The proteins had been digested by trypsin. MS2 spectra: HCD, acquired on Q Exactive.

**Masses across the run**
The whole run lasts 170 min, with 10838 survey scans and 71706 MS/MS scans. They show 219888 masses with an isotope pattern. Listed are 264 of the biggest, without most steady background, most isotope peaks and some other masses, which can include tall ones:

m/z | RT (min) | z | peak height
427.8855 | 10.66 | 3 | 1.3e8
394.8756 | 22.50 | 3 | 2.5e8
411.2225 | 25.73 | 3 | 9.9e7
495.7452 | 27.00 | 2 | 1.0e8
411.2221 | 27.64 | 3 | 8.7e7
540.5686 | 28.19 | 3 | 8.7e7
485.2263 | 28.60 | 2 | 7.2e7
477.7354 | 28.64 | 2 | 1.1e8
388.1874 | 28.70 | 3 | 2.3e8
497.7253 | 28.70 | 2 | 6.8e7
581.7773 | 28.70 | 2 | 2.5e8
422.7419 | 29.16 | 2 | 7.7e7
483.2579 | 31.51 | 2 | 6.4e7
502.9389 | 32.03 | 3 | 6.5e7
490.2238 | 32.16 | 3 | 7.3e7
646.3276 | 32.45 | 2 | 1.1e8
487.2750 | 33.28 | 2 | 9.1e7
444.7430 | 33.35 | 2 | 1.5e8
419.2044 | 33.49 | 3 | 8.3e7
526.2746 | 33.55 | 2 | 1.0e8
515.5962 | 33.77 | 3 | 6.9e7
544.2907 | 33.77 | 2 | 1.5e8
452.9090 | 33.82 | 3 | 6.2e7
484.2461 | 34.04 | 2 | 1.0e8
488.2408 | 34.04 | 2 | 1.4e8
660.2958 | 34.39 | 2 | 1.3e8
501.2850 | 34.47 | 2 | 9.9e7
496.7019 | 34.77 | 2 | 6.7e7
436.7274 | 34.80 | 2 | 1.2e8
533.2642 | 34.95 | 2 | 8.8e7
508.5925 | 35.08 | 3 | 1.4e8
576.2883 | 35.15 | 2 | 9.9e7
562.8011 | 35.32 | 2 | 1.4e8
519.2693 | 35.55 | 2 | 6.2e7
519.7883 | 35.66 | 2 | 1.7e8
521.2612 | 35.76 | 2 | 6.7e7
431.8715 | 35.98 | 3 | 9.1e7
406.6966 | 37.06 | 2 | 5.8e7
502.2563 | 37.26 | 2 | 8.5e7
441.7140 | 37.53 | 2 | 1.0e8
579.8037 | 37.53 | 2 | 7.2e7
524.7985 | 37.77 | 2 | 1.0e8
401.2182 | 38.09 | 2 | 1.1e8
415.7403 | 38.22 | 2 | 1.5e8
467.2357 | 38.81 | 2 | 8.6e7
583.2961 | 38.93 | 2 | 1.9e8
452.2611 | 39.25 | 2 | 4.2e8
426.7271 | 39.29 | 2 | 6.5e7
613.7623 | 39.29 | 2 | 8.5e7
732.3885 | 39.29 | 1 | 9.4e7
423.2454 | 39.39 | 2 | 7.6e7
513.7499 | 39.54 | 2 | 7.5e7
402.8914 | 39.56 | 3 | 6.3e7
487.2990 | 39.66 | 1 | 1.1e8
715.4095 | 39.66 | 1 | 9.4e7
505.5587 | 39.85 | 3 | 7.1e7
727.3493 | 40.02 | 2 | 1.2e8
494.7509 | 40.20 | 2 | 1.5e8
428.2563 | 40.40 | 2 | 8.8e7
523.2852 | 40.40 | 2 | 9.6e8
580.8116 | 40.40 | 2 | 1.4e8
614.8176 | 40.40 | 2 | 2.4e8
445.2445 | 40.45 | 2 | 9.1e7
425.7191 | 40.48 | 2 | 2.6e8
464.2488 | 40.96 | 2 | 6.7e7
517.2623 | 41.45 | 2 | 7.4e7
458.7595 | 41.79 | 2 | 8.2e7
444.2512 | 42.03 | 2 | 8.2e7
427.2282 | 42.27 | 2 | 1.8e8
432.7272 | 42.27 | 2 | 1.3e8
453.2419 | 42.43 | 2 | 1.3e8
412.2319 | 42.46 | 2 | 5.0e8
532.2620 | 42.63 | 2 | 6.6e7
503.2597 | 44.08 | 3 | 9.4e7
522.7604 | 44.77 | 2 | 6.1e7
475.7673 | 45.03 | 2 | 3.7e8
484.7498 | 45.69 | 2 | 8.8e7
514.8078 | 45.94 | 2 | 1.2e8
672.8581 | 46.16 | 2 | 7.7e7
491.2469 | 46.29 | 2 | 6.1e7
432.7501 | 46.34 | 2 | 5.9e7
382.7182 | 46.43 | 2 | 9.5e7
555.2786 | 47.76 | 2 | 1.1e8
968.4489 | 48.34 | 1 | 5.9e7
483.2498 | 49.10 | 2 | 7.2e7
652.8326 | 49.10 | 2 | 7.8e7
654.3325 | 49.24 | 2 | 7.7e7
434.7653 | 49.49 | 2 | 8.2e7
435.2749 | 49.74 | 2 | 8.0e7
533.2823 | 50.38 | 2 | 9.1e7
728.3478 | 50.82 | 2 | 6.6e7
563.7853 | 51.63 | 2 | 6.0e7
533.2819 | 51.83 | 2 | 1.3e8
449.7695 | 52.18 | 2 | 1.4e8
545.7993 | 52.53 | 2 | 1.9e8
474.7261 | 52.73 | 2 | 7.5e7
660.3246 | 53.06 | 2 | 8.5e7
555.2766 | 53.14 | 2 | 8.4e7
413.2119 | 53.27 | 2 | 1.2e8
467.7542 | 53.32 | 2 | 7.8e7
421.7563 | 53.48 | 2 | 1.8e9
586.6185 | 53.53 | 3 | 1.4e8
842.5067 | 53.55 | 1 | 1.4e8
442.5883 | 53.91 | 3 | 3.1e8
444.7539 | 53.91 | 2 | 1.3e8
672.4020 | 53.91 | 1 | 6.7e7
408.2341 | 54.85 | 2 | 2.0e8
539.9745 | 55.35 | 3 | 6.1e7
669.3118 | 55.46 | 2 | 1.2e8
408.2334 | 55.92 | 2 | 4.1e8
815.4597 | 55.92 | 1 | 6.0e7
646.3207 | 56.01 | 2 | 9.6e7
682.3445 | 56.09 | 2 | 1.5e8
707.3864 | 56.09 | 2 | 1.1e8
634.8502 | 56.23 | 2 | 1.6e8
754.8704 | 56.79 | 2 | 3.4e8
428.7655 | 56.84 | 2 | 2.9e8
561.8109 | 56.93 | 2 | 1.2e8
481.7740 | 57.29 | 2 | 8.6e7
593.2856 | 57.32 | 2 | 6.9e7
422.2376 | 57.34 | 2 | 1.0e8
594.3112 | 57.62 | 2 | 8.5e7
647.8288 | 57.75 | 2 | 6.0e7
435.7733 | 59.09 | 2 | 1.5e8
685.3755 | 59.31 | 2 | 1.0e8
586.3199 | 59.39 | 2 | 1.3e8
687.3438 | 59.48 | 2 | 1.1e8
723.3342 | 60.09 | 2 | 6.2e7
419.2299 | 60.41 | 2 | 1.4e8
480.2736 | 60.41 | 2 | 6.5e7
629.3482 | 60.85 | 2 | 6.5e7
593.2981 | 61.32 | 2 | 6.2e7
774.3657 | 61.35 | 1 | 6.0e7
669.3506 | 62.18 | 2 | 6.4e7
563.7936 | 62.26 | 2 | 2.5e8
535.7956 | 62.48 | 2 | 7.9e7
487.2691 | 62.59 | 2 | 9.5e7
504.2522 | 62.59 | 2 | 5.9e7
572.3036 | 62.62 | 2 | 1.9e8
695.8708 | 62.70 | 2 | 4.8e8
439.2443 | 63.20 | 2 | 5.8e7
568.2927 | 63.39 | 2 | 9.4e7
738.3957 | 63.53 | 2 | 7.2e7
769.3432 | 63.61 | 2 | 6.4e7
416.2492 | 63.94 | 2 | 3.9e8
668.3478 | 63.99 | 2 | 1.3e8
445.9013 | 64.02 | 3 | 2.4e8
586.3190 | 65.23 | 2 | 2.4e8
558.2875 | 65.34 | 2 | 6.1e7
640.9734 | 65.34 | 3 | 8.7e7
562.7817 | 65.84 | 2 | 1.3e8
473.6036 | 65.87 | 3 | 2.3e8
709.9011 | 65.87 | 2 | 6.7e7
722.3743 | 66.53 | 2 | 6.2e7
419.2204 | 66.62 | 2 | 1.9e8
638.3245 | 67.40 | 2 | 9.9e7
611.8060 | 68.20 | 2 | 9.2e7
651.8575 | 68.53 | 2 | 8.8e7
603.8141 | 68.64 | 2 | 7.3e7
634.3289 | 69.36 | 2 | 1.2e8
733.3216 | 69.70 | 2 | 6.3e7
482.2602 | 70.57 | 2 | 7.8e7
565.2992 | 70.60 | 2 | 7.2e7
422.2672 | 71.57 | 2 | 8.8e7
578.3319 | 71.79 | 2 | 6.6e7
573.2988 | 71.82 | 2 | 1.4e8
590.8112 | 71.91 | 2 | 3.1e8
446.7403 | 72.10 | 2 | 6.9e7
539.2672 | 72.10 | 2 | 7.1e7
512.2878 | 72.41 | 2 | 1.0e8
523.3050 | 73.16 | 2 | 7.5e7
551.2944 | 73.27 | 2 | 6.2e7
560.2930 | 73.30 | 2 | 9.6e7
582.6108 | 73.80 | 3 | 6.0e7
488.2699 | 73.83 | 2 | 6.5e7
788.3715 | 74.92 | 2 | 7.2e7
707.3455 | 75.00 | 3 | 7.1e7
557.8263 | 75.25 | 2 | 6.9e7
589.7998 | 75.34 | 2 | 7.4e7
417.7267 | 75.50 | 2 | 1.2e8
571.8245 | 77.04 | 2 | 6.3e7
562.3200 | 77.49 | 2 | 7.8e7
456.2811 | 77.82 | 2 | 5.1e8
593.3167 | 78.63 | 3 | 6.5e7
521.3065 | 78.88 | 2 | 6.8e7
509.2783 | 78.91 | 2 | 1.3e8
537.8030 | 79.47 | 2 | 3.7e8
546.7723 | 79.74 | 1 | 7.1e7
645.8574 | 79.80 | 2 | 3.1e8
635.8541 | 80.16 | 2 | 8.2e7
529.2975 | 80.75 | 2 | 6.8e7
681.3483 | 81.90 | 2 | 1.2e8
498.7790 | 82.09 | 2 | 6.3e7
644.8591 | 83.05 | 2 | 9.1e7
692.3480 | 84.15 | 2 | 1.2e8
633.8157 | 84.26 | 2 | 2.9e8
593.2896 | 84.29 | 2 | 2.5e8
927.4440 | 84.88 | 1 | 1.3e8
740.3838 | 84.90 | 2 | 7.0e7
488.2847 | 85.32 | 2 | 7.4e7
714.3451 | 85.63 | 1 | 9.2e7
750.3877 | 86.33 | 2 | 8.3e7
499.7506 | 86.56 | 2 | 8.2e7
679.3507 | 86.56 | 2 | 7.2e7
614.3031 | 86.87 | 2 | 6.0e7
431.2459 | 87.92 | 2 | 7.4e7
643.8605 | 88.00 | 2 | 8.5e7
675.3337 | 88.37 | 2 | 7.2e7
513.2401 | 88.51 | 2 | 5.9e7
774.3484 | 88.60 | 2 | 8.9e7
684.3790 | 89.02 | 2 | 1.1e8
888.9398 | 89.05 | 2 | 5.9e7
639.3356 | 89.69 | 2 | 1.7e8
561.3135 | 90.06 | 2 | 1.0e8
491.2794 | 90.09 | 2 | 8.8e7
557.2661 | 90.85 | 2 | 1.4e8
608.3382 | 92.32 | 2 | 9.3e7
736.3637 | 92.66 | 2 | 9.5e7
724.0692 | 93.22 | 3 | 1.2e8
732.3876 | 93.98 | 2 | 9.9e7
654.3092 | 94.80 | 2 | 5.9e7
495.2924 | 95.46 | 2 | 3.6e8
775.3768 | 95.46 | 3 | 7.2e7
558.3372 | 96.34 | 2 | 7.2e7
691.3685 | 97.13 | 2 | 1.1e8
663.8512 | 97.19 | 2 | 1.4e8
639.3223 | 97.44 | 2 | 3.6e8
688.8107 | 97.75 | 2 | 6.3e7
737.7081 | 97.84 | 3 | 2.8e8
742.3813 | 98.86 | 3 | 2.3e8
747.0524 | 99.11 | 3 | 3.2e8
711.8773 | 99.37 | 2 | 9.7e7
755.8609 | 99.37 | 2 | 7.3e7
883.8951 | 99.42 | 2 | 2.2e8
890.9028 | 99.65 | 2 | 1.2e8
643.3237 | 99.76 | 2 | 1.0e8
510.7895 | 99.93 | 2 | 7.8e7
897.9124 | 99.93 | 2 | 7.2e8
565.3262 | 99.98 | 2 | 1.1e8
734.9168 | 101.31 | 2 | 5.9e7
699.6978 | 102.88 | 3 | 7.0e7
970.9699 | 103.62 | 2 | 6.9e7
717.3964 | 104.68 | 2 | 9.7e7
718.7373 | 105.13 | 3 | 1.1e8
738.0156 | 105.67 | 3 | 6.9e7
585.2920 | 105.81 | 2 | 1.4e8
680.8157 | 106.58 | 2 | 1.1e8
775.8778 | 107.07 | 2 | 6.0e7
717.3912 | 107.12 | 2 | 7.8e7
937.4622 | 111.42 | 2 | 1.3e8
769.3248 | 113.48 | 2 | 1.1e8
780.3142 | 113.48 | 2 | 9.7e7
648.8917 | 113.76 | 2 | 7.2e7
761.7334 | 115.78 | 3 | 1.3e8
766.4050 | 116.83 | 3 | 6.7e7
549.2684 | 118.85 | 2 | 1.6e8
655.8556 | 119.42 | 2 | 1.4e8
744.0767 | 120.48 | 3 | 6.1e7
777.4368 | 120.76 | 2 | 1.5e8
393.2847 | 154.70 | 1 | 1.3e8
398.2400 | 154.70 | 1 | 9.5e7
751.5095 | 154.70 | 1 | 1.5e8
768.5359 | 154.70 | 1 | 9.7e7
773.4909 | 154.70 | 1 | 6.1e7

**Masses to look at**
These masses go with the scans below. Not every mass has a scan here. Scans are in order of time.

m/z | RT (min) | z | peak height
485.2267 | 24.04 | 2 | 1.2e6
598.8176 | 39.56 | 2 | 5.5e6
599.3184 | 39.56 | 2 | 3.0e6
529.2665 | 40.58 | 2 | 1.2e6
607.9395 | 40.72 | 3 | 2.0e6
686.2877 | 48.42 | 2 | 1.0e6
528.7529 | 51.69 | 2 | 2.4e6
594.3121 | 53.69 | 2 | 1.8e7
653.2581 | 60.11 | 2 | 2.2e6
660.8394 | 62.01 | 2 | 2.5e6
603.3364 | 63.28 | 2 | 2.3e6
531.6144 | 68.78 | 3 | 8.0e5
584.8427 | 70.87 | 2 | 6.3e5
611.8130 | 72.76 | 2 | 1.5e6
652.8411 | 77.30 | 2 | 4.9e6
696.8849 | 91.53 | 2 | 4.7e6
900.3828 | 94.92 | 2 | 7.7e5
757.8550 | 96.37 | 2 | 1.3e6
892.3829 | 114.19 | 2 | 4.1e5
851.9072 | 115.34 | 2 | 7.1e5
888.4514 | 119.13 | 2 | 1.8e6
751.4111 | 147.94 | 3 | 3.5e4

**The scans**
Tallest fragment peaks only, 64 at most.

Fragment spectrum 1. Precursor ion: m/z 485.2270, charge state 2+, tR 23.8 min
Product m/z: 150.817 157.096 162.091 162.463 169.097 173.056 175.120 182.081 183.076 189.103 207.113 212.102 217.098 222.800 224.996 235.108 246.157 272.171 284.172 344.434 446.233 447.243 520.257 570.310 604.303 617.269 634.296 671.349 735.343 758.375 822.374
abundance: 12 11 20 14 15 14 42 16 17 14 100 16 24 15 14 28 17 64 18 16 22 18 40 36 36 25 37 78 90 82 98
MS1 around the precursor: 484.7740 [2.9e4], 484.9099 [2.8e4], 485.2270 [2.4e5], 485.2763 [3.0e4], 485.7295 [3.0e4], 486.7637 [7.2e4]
Fragment annotation: y1 +R 175.12, y2 +P 272.17, y4 +TM[Oxidation] 520.26, y5 +N 634.30, y6 +T 735.34, y7 +S 822.37, b2 +FS 235.11, y5-NH3 617.27, y6-CH4SO 671.35, y7-CH4SO 758.38, b2-H2O 217.10, a2 207.11
Suggested sequence: FSTNTM[Oxidation]PR - firm, 99%

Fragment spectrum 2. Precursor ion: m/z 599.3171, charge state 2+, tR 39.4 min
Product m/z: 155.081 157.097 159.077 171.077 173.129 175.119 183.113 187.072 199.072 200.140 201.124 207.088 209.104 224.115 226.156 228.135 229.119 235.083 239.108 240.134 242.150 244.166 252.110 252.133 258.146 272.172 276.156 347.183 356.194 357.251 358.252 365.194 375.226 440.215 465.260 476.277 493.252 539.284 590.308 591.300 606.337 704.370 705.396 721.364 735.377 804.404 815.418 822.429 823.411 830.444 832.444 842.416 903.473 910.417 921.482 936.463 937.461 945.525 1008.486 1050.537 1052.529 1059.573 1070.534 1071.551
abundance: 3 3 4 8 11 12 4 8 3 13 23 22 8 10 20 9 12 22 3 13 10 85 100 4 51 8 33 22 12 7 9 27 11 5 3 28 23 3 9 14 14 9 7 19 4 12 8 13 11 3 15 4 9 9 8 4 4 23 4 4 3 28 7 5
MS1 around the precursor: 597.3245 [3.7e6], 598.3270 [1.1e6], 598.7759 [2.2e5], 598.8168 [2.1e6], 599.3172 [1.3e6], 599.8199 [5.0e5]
Fragment annotation: y2 +EK 276.16, y3 +V 375.23, y4 +T 476.28, y5 +D 591.30, y7 +QI 832.44, y8 +I 945.53, y9 +N 1059.57, b2 +HN 252.11, b3 +I 365.19, b4 +Q 493.25, b5 +I 606.34, b6 +D 721.36, b8 +TV 921.48, y2-H2O 258.15, y7-NH3 815.42, b2-NH3 235.08, b3-H2O 347.18, b7-H2O 804.40, b8-H2O 903.47, a2 224.12, a4 465.26, precursor-NH3^2 590.31, int. TV-CO 173.13, int. TV-H2O 183.11, int. NI-CO 200.14, int. TV 201.12, int. NI 228.14, int. ID 229.12, int. IQ 242.15, int. NIQ 356.19
Suggested sequence: HNIQIDTVEK picked at isotope +1 - firm, 99%

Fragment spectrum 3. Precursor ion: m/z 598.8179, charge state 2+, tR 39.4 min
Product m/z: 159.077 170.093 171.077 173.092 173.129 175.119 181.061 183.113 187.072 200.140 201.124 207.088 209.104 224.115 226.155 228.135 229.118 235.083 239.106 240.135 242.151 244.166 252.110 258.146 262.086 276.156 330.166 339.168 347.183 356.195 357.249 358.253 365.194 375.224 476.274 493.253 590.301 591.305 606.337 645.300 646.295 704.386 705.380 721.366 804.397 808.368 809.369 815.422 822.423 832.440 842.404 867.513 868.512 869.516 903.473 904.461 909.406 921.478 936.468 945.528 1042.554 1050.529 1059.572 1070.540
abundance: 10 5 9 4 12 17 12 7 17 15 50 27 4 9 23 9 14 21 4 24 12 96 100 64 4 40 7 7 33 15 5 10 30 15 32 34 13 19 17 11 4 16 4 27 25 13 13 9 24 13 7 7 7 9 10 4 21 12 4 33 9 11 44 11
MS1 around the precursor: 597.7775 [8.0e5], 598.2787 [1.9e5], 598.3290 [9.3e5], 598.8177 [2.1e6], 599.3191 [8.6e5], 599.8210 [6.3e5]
Fragment annotation: y2 +EK 276.16, y3 +V 375.22, y4 +T 476.27, y5 +D 591.31, y6 +I 704.39, y7 +Q 832.44, y8 +I 945.53, y9 +N 1059.57, b2 +HN 252.11, b3 +I 365.19, b4 +Q 493.25, b5 +I 606.34, b6 +D 721.37, b7 +T 822.42, b8 +V 921.48, b9 +E 1050.53, y2-H2O 258.15, y7-NH3 815.42, y9-NH3 1042.55, b2-NH3 235.08, b3-H2O 347.18, b7-H2O 804.40, b8-H2O 903.47, b8-NH3 904.46, a2 224.12, precursor-NH3^2 590.30, int. TV-CO 173.13, int. TV-H2O 183.11, int. NI-CO 200.14, int. TV 201.12, int. NI 228.14, int. ID 229.12, int. IQ 242.15, int. IDT 330.17, int. NIQ 356.20
Suggested sequence: HNIQIDTVEK - firm, 99%

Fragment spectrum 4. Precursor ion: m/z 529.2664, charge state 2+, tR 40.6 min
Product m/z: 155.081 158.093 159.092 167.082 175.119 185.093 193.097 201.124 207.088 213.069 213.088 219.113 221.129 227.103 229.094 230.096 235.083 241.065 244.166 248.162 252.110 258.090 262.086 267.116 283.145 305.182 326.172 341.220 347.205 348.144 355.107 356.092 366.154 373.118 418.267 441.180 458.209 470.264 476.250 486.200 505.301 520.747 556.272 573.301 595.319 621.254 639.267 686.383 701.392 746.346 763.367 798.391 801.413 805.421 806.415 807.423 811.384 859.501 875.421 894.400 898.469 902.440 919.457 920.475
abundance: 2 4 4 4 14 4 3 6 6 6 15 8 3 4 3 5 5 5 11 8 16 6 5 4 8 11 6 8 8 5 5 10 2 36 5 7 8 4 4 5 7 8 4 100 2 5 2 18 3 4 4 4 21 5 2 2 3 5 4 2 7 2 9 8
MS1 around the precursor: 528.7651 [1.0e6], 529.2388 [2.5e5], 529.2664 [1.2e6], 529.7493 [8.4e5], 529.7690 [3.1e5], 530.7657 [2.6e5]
Fragment annotation: y2 +TK 248.16, y3 +G 305.18, y4 +L 418.27, y5 +S 505.30, y7 +NW 805.42, y8 +N 919.46, b2 +HN 252.11, b3 +N 366.15, b5 +WS 639.27, y4-NH3^2 201.12, y8-NH3 902.44, b2-NH3 235.08, b3-H2O 348.14, b5-H2O 621.25, immonium W 159.09
Suggested sequence: HNNWSLGTK picked at isotope +1 - firm, 99%

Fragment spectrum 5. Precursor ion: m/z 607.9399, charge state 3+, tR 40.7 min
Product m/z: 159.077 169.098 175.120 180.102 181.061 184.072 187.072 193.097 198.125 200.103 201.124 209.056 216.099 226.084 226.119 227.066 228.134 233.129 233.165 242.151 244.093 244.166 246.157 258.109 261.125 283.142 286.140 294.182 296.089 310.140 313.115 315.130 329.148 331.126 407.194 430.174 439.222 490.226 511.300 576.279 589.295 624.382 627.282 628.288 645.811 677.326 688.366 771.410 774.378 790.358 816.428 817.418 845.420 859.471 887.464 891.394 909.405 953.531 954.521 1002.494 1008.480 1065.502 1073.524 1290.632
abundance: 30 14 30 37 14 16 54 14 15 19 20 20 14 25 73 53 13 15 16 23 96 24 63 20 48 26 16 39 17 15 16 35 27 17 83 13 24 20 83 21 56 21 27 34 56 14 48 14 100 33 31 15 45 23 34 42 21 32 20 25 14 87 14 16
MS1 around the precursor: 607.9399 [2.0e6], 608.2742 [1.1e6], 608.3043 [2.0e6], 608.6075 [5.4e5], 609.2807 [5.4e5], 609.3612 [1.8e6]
Fragment annotation: y3 +YEK 439.22, y4 +H 576.28, y5 +T 677.33, y6 +P 774.38, y7 +A 845.42, y8 +Y 1008.48, y9 +G 1065.50, y11^2 +PQ 645.81, b2 +DQ 244.09, b3 +S 331.13, b2-H2O 226.08, b2-NH3 227.07, b3-H2O 313.12, a2 216.10, int. PQG 283.14, int. HYE 430.17
Suggested sequence: DQSSNPQGYAPTHYEK - firm, 99%

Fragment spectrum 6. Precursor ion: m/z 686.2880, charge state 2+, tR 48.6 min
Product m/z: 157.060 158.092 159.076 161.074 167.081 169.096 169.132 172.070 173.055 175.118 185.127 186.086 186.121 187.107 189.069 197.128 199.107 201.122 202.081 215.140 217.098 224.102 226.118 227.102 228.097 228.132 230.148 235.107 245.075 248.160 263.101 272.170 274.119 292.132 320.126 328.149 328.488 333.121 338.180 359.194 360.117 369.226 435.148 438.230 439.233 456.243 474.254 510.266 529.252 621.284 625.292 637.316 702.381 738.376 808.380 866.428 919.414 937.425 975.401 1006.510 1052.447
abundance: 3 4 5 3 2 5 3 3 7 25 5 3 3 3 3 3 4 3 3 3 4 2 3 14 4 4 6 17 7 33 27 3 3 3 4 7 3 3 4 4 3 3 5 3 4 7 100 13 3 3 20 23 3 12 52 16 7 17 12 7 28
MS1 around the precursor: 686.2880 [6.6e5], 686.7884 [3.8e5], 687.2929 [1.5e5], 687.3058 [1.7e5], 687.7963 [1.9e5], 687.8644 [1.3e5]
Fragment annotation: y2 +TK 248.16, y4 +PE 474.25, y5 +Y 637.32, y7 +GN 808.38, y8 +E 937.43, y9 +D 1052.45, b2 +GD 173.06, b3 +F 320.13, b4 +D 435.15, y2-H2O 230.15, y3-H2O 359.19, y4-H2O 456.24, y8-H2O 919.41, a3 292.13, int. GN 172.07, int. PE-CO 199.11, int. PE 227.10, int. DF-CO 235.11, int. DE 245.08, int. DF 263.10, int. PET 328.15
Suggested sequence: GDFDEGNYPETK - firm, 98%

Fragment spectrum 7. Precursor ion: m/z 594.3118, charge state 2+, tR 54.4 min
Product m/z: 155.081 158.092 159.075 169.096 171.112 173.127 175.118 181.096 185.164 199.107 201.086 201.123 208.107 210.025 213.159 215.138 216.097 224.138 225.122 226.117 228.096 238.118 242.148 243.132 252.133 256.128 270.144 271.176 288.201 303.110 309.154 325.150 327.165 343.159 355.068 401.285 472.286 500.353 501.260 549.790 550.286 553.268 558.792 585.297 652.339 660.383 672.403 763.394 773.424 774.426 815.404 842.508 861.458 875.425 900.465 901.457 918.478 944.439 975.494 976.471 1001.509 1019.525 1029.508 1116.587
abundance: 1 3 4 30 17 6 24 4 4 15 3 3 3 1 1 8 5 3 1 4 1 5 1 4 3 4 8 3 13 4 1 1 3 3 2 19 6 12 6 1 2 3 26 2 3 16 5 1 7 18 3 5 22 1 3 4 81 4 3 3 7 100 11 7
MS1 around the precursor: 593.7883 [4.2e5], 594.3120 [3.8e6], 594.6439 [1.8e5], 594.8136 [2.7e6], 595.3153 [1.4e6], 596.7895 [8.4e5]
Fragment annotation: y1 +R 175.12, y2 +L 288.20, y3 +L 401.29, y4 +V 500.35, y5 +C[Carbamidomethyl] 660.38, y6 +N 774.43, y7 +S 861.46, y8 +G 918.48, y9 +T 1019.53, y10 +P 1116.59, y10^2 558.79, b2 +AP 169.10, b3 +T 270.14, b4 +G 327.17, y1-NH3 158.09, y2-NH3 271.18, y8-H2O 900.47, y8-NH3 901.46, y9-H2O 1001.51, y9-H2O^2 501.26, y10-H2O^2 549.79, b3-H2O 252.13, b4-H2O 309.15, a3 242.15, int. TG 159.08, int. PT-CO 171.11, int. PT-H2O 181.10, int. VL-CO 185.16, int. PT 199.11, int. VL 213.16, int. PTG-H2O 238.12, int. PTG 256.13, int. PTGS 343.16
Suggested sequence: APTGSNC[Carbamidomethyl]VLLR - firm, 99%

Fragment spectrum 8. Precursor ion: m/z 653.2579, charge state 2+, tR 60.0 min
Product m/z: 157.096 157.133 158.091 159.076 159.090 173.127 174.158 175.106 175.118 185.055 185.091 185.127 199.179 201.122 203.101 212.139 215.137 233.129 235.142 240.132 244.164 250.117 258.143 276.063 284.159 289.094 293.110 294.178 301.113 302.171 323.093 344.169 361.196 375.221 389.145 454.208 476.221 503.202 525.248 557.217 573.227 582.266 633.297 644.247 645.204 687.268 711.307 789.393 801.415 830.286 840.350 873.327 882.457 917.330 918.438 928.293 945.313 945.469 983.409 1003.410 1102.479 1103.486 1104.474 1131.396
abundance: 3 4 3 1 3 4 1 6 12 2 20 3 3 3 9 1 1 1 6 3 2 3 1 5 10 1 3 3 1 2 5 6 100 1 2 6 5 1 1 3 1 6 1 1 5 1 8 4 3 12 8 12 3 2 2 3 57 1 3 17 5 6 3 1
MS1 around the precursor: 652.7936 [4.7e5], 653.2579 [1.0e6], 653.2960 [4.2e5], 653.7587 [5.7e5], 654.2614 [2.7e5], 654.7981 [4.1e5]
Fragment annotation: none
Suggested sequence: no reliable match

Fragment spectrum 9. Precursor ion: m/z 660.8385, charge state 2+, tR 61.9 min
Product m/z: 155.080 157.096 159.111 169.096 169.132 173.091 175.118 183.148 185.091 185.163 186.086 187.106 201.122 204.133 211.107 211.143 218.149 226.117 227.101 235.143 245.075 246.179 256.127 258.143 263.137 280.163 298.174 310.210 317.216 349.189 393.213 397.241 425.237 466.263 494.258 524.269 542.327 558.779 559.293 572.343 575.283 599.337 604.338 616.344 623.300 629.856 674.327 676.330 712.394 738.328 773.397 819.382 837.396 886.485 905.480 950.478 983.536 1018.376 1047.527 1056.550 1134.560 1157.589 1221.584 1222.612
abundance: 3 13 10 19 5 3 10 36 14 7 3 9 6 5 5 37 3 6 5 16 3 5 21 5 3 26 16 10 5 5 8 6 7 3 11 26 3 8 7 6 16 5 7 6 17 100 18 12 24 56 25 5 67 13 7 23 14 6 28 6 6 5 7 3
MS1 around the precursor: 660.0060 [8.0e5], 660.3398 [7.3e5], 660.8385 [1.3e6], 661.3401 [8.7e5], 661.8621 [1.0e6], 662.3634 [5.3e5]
Fragment annotation: y2 +VK 246.18, y3 +M[Oxidation] 393.21, y5 +E[Methyl]S 623.30, y6 +D 738.33, y7 +V 837.40, y8 +L 950.48, y9 +P 1047.53, y9^2 524.27, y10 +S 1134.56, y11 +S 1221.58, b2 +VS 187.11, y6-CH4SO 674.33, y7-CH4SO 773.40, y7-H2O 819.38, y8-CH4SO 886.49, y9-CH4SO 983.54, y10-H2O^2 558.78, y11-CH4SO 1157.59, b2-H2O 169.10, b3-H2O 256.13, b5-H2O 466.26, a2 159.11, int. SPL-H2O 280.16, int. SPL 298.17, int. PLV 310.21, int. SPLV 397.24, int. PLVD 425.24
Suggested sequence: VSSPLVDE[Methyl]SM[Oxidation]VK - tentative, 55%

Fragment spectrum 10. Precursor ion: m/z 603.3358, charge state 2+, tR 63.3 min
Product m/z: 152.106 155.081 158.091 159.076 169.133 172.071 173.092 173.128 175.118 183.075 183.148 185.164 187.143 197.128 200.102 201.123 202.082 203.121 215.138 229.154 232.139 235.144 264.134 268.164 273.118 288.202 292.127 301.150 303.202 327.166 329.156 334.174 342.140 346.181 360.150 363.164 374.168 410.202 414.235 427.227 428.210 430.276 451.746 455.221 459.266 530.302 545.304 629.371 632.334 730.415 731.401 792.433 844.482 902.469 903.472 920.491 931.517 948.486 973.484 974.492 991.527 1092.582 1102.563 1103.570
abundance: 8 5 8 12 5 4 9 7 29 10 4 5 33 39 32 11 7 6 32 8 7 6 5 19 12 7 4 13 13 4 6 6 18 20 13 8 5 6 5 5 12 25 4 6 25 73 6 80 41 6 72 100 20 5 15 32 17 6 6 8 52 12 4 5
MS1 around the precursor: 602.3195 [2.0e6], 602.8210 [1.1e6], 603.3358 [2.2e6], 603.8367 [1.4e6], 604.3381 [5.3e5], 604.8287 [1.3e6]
Fragment annotation: y1 +R 175.12, y2 +G 232.14, y3 +N 346.18, y4 +L 459.27, y5 +A 530.30, y6 +V 629.37, y7 +Y 792.43, y8 +Q 920.49, y9 +A 991.53, y10 +T 1092.58, b2 +LT 215.14, b4 +AQ 414.24, y1-NH3 158.09, y3-NH3 329.16, y8-NH3 903.47, y9-NH3 974.49, b2-H2O 197.13, b3-H2O 268.16, a2 187.14, int. TA-H2O 155.08, int. NG 172.07, int. TA 173.09, int. AQ 200.10, int. QY-CO 264.13, int. QY 292.13, int. TAQ 301.15, int. YVA 334.17, int. AQY 363.16
Suggested sequence: LTAQYVALNGR - firm, 99%

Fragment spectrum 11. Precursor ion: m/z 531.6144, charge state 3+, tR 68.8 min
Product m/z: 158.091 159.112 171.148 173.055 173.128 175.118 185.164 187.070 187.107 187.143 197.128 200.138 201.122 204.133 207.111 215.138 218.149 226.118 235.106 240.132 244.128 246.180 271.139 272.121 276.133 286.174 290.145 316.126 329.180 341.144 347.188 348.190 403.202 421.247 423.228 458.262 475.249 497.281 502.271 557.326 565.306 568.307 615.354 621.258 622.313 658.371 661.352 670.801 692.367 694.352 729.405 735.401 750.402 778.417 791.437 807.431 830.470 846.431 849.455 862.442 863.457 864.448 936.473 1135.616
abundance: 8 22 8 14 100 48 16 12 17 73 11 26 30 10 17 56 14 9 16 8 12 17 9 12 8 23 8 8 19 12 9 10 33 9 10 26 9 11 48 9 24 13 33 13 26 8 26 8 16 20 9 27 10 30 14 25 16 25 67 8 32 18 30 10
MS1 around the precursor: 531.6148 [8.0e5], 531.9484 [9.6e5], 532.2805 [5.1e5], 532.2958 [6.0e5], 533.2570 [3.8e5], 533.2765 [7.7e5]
Fragment annotation: y1 +R 175.12, y2 +D 290.15, y4 +FK 565.31, y5 +E 694.35, y6 +I 807.43, y7 +E 936.47, y9^2 +AK 568.31, y11^2 +SV 661.35, b2 +DG 173.06, b3 +V 272.12, b7^2 329.18, y1-NH3 158.09, b4-H2O 341.14, a3 244.13, int. VSV 286.17
Suggested sequence: DGVSVAKEIEFKDR - firm, 99%

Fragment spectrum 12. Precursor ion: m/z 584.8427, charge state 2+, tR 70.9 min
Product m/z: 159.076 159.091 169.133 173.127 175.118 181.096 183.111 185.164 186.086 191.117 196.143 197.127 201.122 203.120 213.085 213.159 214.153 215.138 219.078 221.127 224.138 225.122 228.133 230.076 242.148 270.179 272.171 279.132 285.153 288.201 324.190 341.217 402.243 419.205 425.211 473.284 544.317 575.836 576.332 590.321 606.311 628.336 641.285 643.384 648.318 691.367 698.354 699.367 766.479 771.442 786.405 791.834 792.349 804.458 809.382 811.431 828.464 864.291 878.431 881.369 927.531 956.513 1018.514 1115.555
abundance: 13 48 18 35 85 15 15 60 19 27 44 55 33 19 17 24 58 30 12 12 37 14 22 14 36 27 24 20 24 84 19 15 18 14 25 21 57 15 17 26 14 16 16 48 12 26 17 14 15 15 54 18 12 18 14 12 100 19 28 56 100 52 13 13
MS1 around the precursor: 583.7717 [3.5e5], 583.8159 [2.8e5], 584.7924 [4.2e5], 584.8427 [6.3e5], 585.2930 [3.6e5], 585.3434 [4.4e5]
Fragment annotation: y1 +R 175.12, y2 +I 288.20, y3 +N 402.24, y4 +A 473.28, y5 +A 544.32, y6 +V 643.38, y7 +Q 771.44, y8 +G 828.46, y9 +V 927.53, b2 +QL 242.15, b3 +V 341.22, y8-NH3 811.43, b2-H2O 224.14, b2-NH3 225.12, b3-NH3 324.19, a2 214.15, precursor-H2O^2 575.84, precursor-NH3^2 576.33, int. LV-CO 185.16, int. GQ 186.09, int. LV 213.16, int. QV 228.13, int. LVG 270.18, int. VGQ 285.15
Suggested sequence: QLVGQVAANIR - firm, 99%

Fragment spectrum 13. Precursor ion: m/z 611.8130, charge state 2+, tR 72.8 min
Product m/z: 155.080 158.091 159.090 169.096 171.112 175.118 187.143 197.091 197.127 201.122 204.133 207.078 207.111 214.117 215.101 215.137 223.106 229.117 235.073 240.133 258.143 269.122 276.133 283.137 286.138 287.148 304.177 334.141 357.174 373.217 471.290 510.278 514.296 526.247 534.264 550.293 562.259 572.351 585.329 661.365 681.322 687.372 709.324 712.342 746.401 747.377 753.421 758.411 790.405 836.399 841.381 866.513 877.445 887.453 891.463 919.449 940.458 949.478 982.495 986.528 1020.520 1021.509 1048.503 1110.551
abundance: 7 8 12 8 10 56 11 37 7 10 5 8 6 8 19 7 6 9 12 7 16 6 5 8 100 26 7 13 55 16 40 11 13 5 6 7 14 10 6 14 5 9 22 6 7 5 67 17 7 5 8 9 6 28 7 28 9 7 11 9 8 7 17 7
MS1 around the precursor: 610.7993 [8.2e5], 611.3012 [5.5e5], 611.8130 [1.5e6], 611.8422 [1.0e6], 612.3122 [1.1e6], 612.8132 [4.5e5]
Fragment annotation: y1 +R 175.12, y4 +PLE 514.30, y5 +F 661.37, y6 +E 790.41, b2 +FR 304.18, b4 +EE 562.26, b5 +F 709.32, b8 +PLE 1048.50, y1-NH3 158.09, b2-NH3 287.15, a4 534.26
Suggested sequence: FREEFPLER - good, 95%

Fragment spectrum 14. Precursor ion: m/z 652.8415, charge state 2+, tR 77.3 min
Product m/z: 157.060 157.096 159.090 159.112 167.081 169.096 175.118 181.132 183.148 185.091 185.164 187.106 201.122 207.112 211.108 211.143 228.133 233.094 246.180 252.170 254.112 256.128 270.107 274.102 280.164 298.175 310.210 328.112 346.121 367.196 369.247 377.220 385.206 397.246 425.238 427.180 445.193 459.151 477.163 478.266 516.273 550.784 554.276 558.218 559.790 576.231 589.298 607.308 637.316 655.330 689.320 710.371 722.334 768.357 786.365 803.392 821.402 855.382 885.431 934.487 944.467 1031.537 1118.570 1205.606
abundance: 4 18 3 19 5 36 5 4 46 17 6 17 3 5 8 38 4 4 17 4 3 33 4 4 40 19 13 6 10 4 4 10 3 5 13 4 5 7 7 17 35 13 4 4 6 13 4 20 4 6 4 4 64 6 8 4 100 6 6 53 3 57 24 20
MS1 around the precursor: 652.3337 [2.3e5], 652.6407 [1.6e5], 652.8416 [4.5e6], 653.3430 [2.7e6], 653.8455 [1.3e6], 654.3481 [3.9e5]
Fragment annotation: y2 +VK 246.18, y3 +M 377.22, y5 +E[Methyl]S 607.31, y6 +D 722.33, y7 +V 821.40, y8 +L 934.49, y9 +P 1031.54, y9^2 516.27, y10 +S 1118.57, y10^2 559.79, y11 +S 1205.61, b2 +VS 187.11, y5-H2O 589.30, y7-H2O 803.39, y10-H2O^2 550.78, b2-H2O 169.10, b3-H2O 256.13, a2 159.11, int. SP-CO 157.10, int. SP-H2O 167.08, int. PL-CO 183.15, int. SP 185.09, int. PL 211.14, int. SPL-H2O 280.16, int. SPL 298.18, int. PLV 310.21, int. DE[Methyl]S-H2O 328.11, int. DE[Methyl]S 346.12, int. SSPL 385.21, int. PLVD 425.24, int. VDE[Methyl]S 445.19, int. DE[Methyl]SM 477.16, int. PLVDE[Methyl]S 655.33
Suggested sequence: VSSPLVDE[Methyl]SMVK - speculative, 30%

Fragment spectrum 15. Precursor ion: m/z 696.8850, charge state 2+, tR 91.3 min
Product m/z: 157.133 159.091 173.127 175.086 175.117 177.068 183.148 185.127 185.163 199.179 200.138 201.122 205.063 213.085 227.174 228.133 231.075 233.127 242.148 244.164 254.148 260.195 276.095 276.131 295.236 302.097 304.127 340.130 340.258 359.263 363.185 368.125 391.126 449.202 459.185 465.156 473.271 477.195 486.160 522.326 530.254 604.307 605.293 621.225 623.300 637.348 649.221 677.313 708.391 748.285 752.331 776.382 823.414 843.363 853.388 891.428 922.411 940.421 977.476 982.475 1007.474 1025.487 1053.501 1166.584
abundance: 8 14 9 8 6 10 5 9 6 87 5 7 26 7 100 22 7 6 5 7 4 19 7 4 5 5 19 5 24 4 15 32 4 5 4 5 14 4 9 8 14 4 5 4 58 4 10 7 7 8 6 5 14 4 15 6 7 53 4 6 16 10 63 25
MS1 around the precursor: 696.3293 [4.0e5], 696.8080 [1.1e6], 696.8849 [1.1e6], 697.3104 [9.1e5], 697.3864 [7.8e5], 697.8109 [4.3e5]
Fragment annotation: y3 +SEK 363.19, y5 +PY 623.30, y7 +TQ[Deamidated] 853.39, y8 +S 940.42, y9 +I 1053.50, y10 +I 1166.58, b2 +LL 227.17, b3 +I 340.26, y5-H2O 605.29, y8-H2O 922.41, a2 199.18, int. IS-CO 173.13, int. IS 201.12, int. Q[Deamidated]PYS 477.20
Suggested sequence: LLIISTQ[Deamidated]PYSEK - firm, 99%

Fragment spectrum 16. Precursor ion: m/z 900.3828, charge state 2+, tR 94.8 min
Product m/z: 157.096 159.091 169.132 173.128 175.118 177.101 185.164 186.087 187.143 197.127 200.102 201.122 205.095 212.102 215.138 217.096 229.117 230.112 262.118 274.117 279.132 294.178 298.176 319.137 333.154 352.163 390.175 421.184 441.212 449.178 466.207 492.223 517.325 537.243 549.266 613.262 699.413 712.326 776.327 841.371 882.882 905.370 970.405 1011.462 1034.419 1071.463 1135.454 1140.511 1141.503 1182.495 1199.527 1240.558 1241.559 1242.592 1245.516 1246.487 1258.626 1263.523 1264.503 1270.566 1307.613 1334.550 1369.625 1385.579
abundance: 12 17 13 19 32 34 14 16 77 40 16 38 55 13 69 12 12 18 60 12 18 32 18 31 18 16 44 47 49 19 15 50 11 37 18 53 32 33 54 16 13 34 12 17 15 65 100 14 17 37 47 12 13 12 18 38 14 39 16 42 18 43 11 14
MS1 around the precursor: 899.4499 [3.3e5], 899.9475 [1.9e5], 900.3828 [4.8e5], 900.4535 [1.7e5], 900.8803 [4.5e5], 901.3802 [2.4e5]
Fragment annotation: y2 +FK 294.18, y3 +M[Oxidation] 441.21, y5 +GD 613.26, y6 +Y 776.33, y7 +E 905.37, y8 +E 1034.42, y9 +T 1135.45, y10 +Q 1263.52, y11 +A 1334.55, b2 +FG 205.10, b3 +F 352.16, b4 +N 466.21, b5 +A 537.24, y5-CH4SO 549.27, y6-CH4SO 712.33, y7-CH4SO 841.37, y8-CH4SO 970.41, y9-CH4SO 1071.46, y10-H2O 1245.52, y10-NH3 1246.49, b4-NH3 449.18, a2 177.10, int. GFN 319.14, int. FNA 333.15, int. GFNA 390.18
Suggested sequence: FGFNAQTEEYGDM[Oxidation]FK - firm, 99%

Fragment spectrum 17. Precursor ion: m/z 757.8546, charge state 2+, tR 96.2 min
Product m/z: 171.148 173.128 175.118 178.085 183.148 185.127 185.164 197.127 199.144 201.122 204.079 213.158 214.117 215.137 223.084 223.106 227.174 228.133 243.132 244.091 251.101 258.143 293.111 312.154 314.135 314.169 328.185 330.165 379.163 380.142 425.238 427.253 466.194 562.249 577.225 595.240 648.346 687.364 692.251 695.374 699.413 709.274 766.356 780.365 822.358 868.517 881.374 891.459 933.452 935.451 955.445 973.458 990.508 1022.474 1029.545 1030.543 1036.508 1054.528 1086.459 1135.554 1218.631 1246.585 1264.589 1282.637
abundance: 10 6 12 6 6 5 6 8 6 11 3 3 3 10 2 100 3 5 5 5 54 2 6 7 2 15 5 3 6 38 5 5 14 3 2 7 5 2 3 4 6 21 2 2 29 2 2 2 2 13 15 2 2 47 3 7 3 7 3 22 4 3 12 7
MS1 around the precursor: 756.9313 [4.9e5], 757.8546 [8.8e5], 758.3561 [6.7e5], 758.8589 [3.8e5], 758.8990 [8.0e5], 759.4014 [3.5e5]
Fragment annotation: y3 +CEK 379.16, y4 +S 466.19, y5 +E 595.24, y6 +N 709.27, y7 +L 822.36, y8 +L 935.45, y9 +S 1022.47, y10 +I 1135.55, y11 +E 1264.59, b2 +SY 251.10, b3 +E 380.14, y2-H2O 258.14, y5-H2O 577.23, y6-NH3 692.25, y11-H2O 1246.59, b5-H2O 562.25, a2 223.11, int. IS-CO 173.13, int. IS 201.12, int. EI-CO 215.14, int. LL 227.17, int. LN 228.13, int. EI 243.13, int. NE 244.09, int. YE 293.11, int. EIS-H2O 312.15, int. EIS 330.17
Suggested sequence: SYEISLLNESCEK - firm, 99%

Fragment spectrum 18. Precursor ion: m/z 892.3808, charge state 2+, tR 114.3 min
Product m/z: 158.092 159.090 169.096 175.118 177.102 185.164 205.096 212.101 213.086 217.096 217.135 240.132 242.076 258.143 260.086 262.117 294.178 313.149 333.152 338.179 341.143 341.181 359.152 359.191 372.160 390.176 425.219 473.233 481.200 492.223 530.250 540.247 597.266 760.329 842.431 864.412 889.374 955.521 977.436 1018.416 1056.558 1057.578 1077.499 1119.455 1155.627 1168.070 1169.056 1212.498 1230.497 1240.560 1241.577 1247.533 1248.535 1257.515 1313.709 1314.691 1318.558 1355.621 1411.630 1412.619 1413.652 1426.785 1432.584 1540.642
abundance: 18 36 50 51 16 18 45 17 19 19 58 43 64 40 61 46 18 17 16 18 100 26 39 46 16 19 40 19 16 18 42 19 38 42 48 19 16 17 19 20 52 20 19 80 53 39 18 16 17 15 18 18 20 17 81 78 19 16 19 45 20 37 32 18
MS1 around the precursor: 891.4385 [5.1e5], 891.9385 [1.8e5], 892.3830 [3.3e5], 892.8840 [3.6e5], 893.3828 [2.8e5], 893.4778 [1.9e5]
Compared with scan 16, the neutral mass is about 16.00 Da lighter. The peaks in common include scan 16's b2 and y2. Moved by the same mass: that scan's y3 to 425.22, y5 to 597.27, y6 to 760.33, y7 to 889.37, y8 to 1018.42.
Fragment annotation: y2 +FK 294.18, y3 +M 425.22, y4 +D 540.25, y5 +G 597.27, y6 +Y 760.33, y7 +E 889.37, y8 +E 1018.42, y9 +T 1119.46, y10 +Q 1247.53, y11 +A 1318.56, y12 +N 1432.58, b2 +FG 205.10, y10-NH3 1230.50, a2 177.10, int. FNA 333.15, int. QTE-H2O 341.14, int. QTE 359.15, int. GFNA 390.18, y10 iso1 1248.54
Suggested sequence: FGFNAQTEEYGDMFK - firm, 99%

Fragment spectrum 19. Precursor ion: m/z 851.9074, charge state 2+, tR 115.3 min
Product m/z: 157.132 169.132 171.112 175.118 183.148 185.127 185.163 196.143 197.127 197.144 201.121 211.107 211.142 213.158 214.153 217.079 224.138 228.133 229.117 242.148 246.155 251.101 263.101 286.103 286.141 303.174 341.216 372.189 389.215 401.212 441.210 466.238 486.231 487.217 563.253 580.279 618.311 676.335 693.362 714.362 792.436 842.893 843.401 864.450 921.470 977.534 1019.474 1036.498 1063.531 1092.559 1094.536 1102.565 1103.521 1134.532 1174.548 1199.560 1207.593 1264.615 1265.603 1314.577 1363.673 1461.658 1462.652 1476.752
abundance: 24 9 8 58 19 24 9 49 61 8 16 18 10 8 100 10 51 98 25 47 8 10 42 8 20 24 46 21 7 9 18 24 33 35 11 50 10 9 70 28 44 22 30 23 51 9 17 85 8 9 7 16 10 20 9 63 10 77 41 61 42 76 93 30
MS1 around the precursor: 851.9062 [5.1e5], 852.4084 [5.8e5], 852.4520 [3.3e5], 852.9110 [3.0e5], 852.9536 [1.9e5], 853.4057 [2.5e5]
Fragment annotation: y1 +R 175.12, y2 +Q 303.17, y3 +Y 466.24, y4 +N 580.28, y5 +L 693.36, y6 +V 792.44, y7 +E 921.47, y8 +D 1036.50, y9 +Y 1199.56, y10 +D 1314.58, y11 +F 1461.66, b2 +QL 242.15, b3 +F 389.22, y4-NH3 563.25, y5-NH3 676.34, y8-NH3 1019.47, b2-H2O 224.14, b3-NH3 372.19, b4-H2O 486.23, b4-NH3 487.22, a2 214.15, precursor-H2O^2 842.89, int. VL-CO 185.16, int. EV-CO 201.12, int. EV-H2O 211.11, int. VL 213.16, int. LN 228.13, int. EV 229.12, int. FD 263.10, precursor-H2O^2 iso1 843.40, y11 iso1 1462.65
Suggested sequence: QLFDYDEVLNYQR - firm, 99%

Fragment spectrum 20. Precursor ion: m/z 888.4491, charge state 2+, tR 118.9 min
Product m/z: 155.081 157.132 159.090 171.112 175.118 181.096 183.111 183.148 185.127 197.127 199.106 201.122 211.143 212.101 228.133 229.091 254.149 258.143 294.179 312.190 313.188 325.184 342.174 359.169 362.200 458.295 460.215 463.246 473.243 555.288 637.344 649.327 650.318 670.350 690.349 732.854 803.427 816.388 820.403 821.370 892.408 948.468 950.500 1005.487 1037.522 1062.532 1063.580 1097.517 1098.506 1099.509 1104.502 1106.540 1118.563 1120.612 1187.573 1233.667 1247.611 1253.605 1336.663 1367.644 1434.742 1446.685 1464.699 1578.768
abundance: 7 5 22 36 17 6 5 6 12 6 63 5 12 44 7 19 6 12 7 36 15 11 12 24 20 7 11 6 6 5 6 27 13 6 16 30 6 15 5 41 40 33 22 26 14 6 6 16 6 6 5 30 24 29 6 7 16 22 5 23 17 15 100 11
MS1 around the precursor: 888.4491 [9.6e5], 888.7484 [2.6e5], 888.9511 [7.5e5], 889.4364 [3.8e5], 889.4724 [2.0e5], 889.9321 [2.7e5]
Fragment annotation: y3 +SQK 362.20, y4 +T 463.25, y5 +W 649.33, y7 +GD 821.37, y8 +A 892.41, y9 +L 1005.49, y10 +T 1106.54, y11 +F 1253.61, y12 +N 1367.64, y13 +P 1464.70, y13^2 732.85, b2 +TP 199.11, b3 +I 312.19, b6 +PNF 670.35, y2-NH3 258.14, y13-H2O 1446.69, b2-H2O 181.10, b3-H2O 294.18, a2 171.11, int. LA-CO 157.13, int. PI-CO 183.15, int. LA 185.13, int. PI 211.14, int. PN 212.10, int. IPN 325.18, int. PNF 359.17, int. PNFT 460.22, immonium W 159.09
Suggested sequence: TPIPNFTLAGDWTSQK - firm, 99%

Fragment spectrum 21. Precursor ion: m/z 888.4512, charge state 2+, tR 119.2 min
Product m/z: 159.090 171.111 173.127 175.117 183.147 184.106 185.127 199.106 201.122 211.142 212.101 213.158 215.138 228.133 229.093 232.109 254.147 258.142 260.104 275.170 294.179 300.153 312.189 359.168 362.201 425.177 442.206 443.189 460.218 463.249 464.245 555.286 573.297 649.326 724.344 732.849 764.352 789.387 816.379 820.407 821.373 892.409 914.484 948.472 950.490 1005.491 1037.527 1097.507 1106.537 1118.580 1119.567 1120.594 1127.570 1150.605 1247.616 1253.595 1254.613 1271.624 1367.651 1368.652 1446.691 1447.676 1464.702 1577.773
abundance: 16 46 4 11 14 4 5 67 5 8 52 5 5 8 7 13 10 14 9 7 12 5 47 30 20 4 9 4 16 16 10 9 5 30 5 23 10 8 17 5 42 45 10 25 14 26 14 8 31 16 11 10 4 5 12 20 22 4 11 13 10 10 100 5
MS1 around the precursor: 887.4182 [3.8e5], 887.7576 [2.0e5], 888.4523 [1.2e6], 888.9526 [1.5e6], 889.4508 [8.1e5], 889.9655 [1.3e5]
The same precursor as scan 20 and at about the same time. Recurring here: scan 20's y7, y8, y9, y10, y11, y12, y13 and y13^2.
Fragment annotation: y2 +QK 275.17, y3 +S 362.20, y4 +T 463.25, y5 +W 649.33, y6 +D 764.35, y7 +G 821.37, y8 +A 892.41, y9 +L 1005.49, y10 +T 1106.54, y11 +F 1253.60, y12 +N 1367.65, y13 +P 1464.70, y13^2 732.85, y14 +I 1577.77, b2 +TP 199.11, b3 +I 312.19, b11 1127.57, y2-NH3 258.14, y13-H2O 1446.69, y13-NH3 1447.68, y13-NH3^2 724.34, b3-H2O 294.18, a2 171.11, int. PI-CO 183.15, int. PN-CO 184.11, int. LA 185.13, int. PI 211.14, int. PN 212.10, int. TL 215.14, int. PNF 359.17, int. PNFT 460.22, int. PNFTL 573.30, immonium W 159.09, y12 iso1 1368.65
Suggested sequence: TPIPNFTLAGDWTSQK - firm, 99%

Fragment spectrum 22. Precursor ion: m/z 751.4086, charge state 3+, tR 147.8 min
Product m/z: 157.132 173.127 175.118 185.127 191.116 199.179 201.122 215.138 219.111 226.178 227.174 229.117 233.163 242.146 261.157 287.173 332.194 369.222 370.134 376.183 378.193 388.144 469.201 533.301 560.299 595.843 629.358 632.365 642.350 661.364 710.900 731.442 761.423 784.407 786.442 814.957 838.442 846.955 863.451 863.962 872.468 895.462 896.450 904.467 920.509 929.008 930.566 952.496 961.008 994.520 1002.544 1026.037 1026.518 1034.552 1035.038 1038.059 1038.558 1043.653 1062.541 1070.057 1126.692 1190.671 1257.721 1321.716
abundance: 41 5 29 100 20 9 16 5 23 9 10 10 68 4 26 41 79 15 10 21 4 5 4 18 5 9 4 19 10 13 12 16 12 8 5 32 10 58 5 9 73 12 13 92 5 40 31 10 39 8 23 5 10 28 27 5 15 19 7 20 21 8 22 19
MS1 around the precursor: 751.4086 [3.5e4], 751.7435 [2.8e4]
Fragment annotation: y1 +R 175.12, y12 1321.72, y12^2 661.36, y13^2 +V 710.90, y14^2 +T 761.42, y16^2 +GN 846.96, y17^2 +D 904.47, y18^2 +L 961.01, y19^2 +F 1034.55, y20^2 +A 1070.06, b2 +IA 185.13, b3 +F 332.19, b5 +LD 560.30, y12-CH4SO 1257.72, y16-CH4SO^2 814.96, y16-NH3^2 838.44, y17-CH4SO^2 872.47, y18-CH4SO^2 929.01, y18-NH3^2 952.50, y19-CH4SO^2 1002.54, y19-NH3^2 1026.04, y20-CH4SO^2 1038.06, b17-NH3^2 895.46, a2 157.13, int. TV-CO 173.13, int. AF-CO 191.12, int. TV 201.12, int. AF 219.11, int. LD 229.12, int. FL-CO 233.16, int. FL 261.16, int. FLD 376.18, int. DGNT 388.14
Suggested sequence: IAFLDGNTVM[Oxidation]M[Oxidation]LGKVIATVAR - good, 90%

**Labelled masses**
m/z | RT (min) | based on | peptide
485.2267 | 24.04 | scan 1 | FSTNTM[Oxidation]PR
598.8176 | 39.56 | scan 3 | HNIQIDTVEK
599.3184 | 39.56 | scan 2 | HNIQIDTVEK picked at isotope +1
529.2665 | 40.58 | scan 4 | HNNWSLGTK picked at isotope +1
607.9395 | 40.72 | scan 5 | DQSSNPQGYAPTHYEK
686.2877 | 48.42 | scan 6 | GDFDEGNYPETK
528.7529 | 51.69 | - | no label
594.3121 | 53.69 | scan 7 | APTGSNC[Carbamidomethyl]VLLR
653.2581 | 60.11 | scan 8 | no label
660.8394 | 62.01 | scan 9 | VSSPLVDE[Methyl]SM[Oxidation]VK (uncertain)
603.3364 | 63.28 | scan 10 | LTAQYVALNGR
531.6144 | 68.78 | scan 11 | DGVSVAKEIEFKDR
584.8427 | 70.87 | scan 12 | QLVGQVAANIR
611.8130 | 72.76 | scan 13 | FREEFPLER
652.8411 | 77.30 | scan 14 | VSSPLVDE[Methyl]SMVK (only a guess)
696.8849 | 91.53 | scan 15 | LLIISTQ[Deamidated]PYSEK
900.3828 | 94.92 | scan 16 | FGFNAQTEEYGDM[Oxidation]FK
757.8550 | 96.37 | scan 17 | SYEISLLNESCEK
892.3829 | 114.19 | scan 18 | FGFNAQTEEYGDMFK
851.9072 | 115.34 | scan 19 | QLFDYDEVLNYQR
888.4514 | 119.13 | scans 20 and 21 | TPIPNFTLAGDWTSQK
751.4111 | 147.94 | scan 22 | IAFLDGNTVM[Oxidation]M[Oxidation]LGKVIATVAR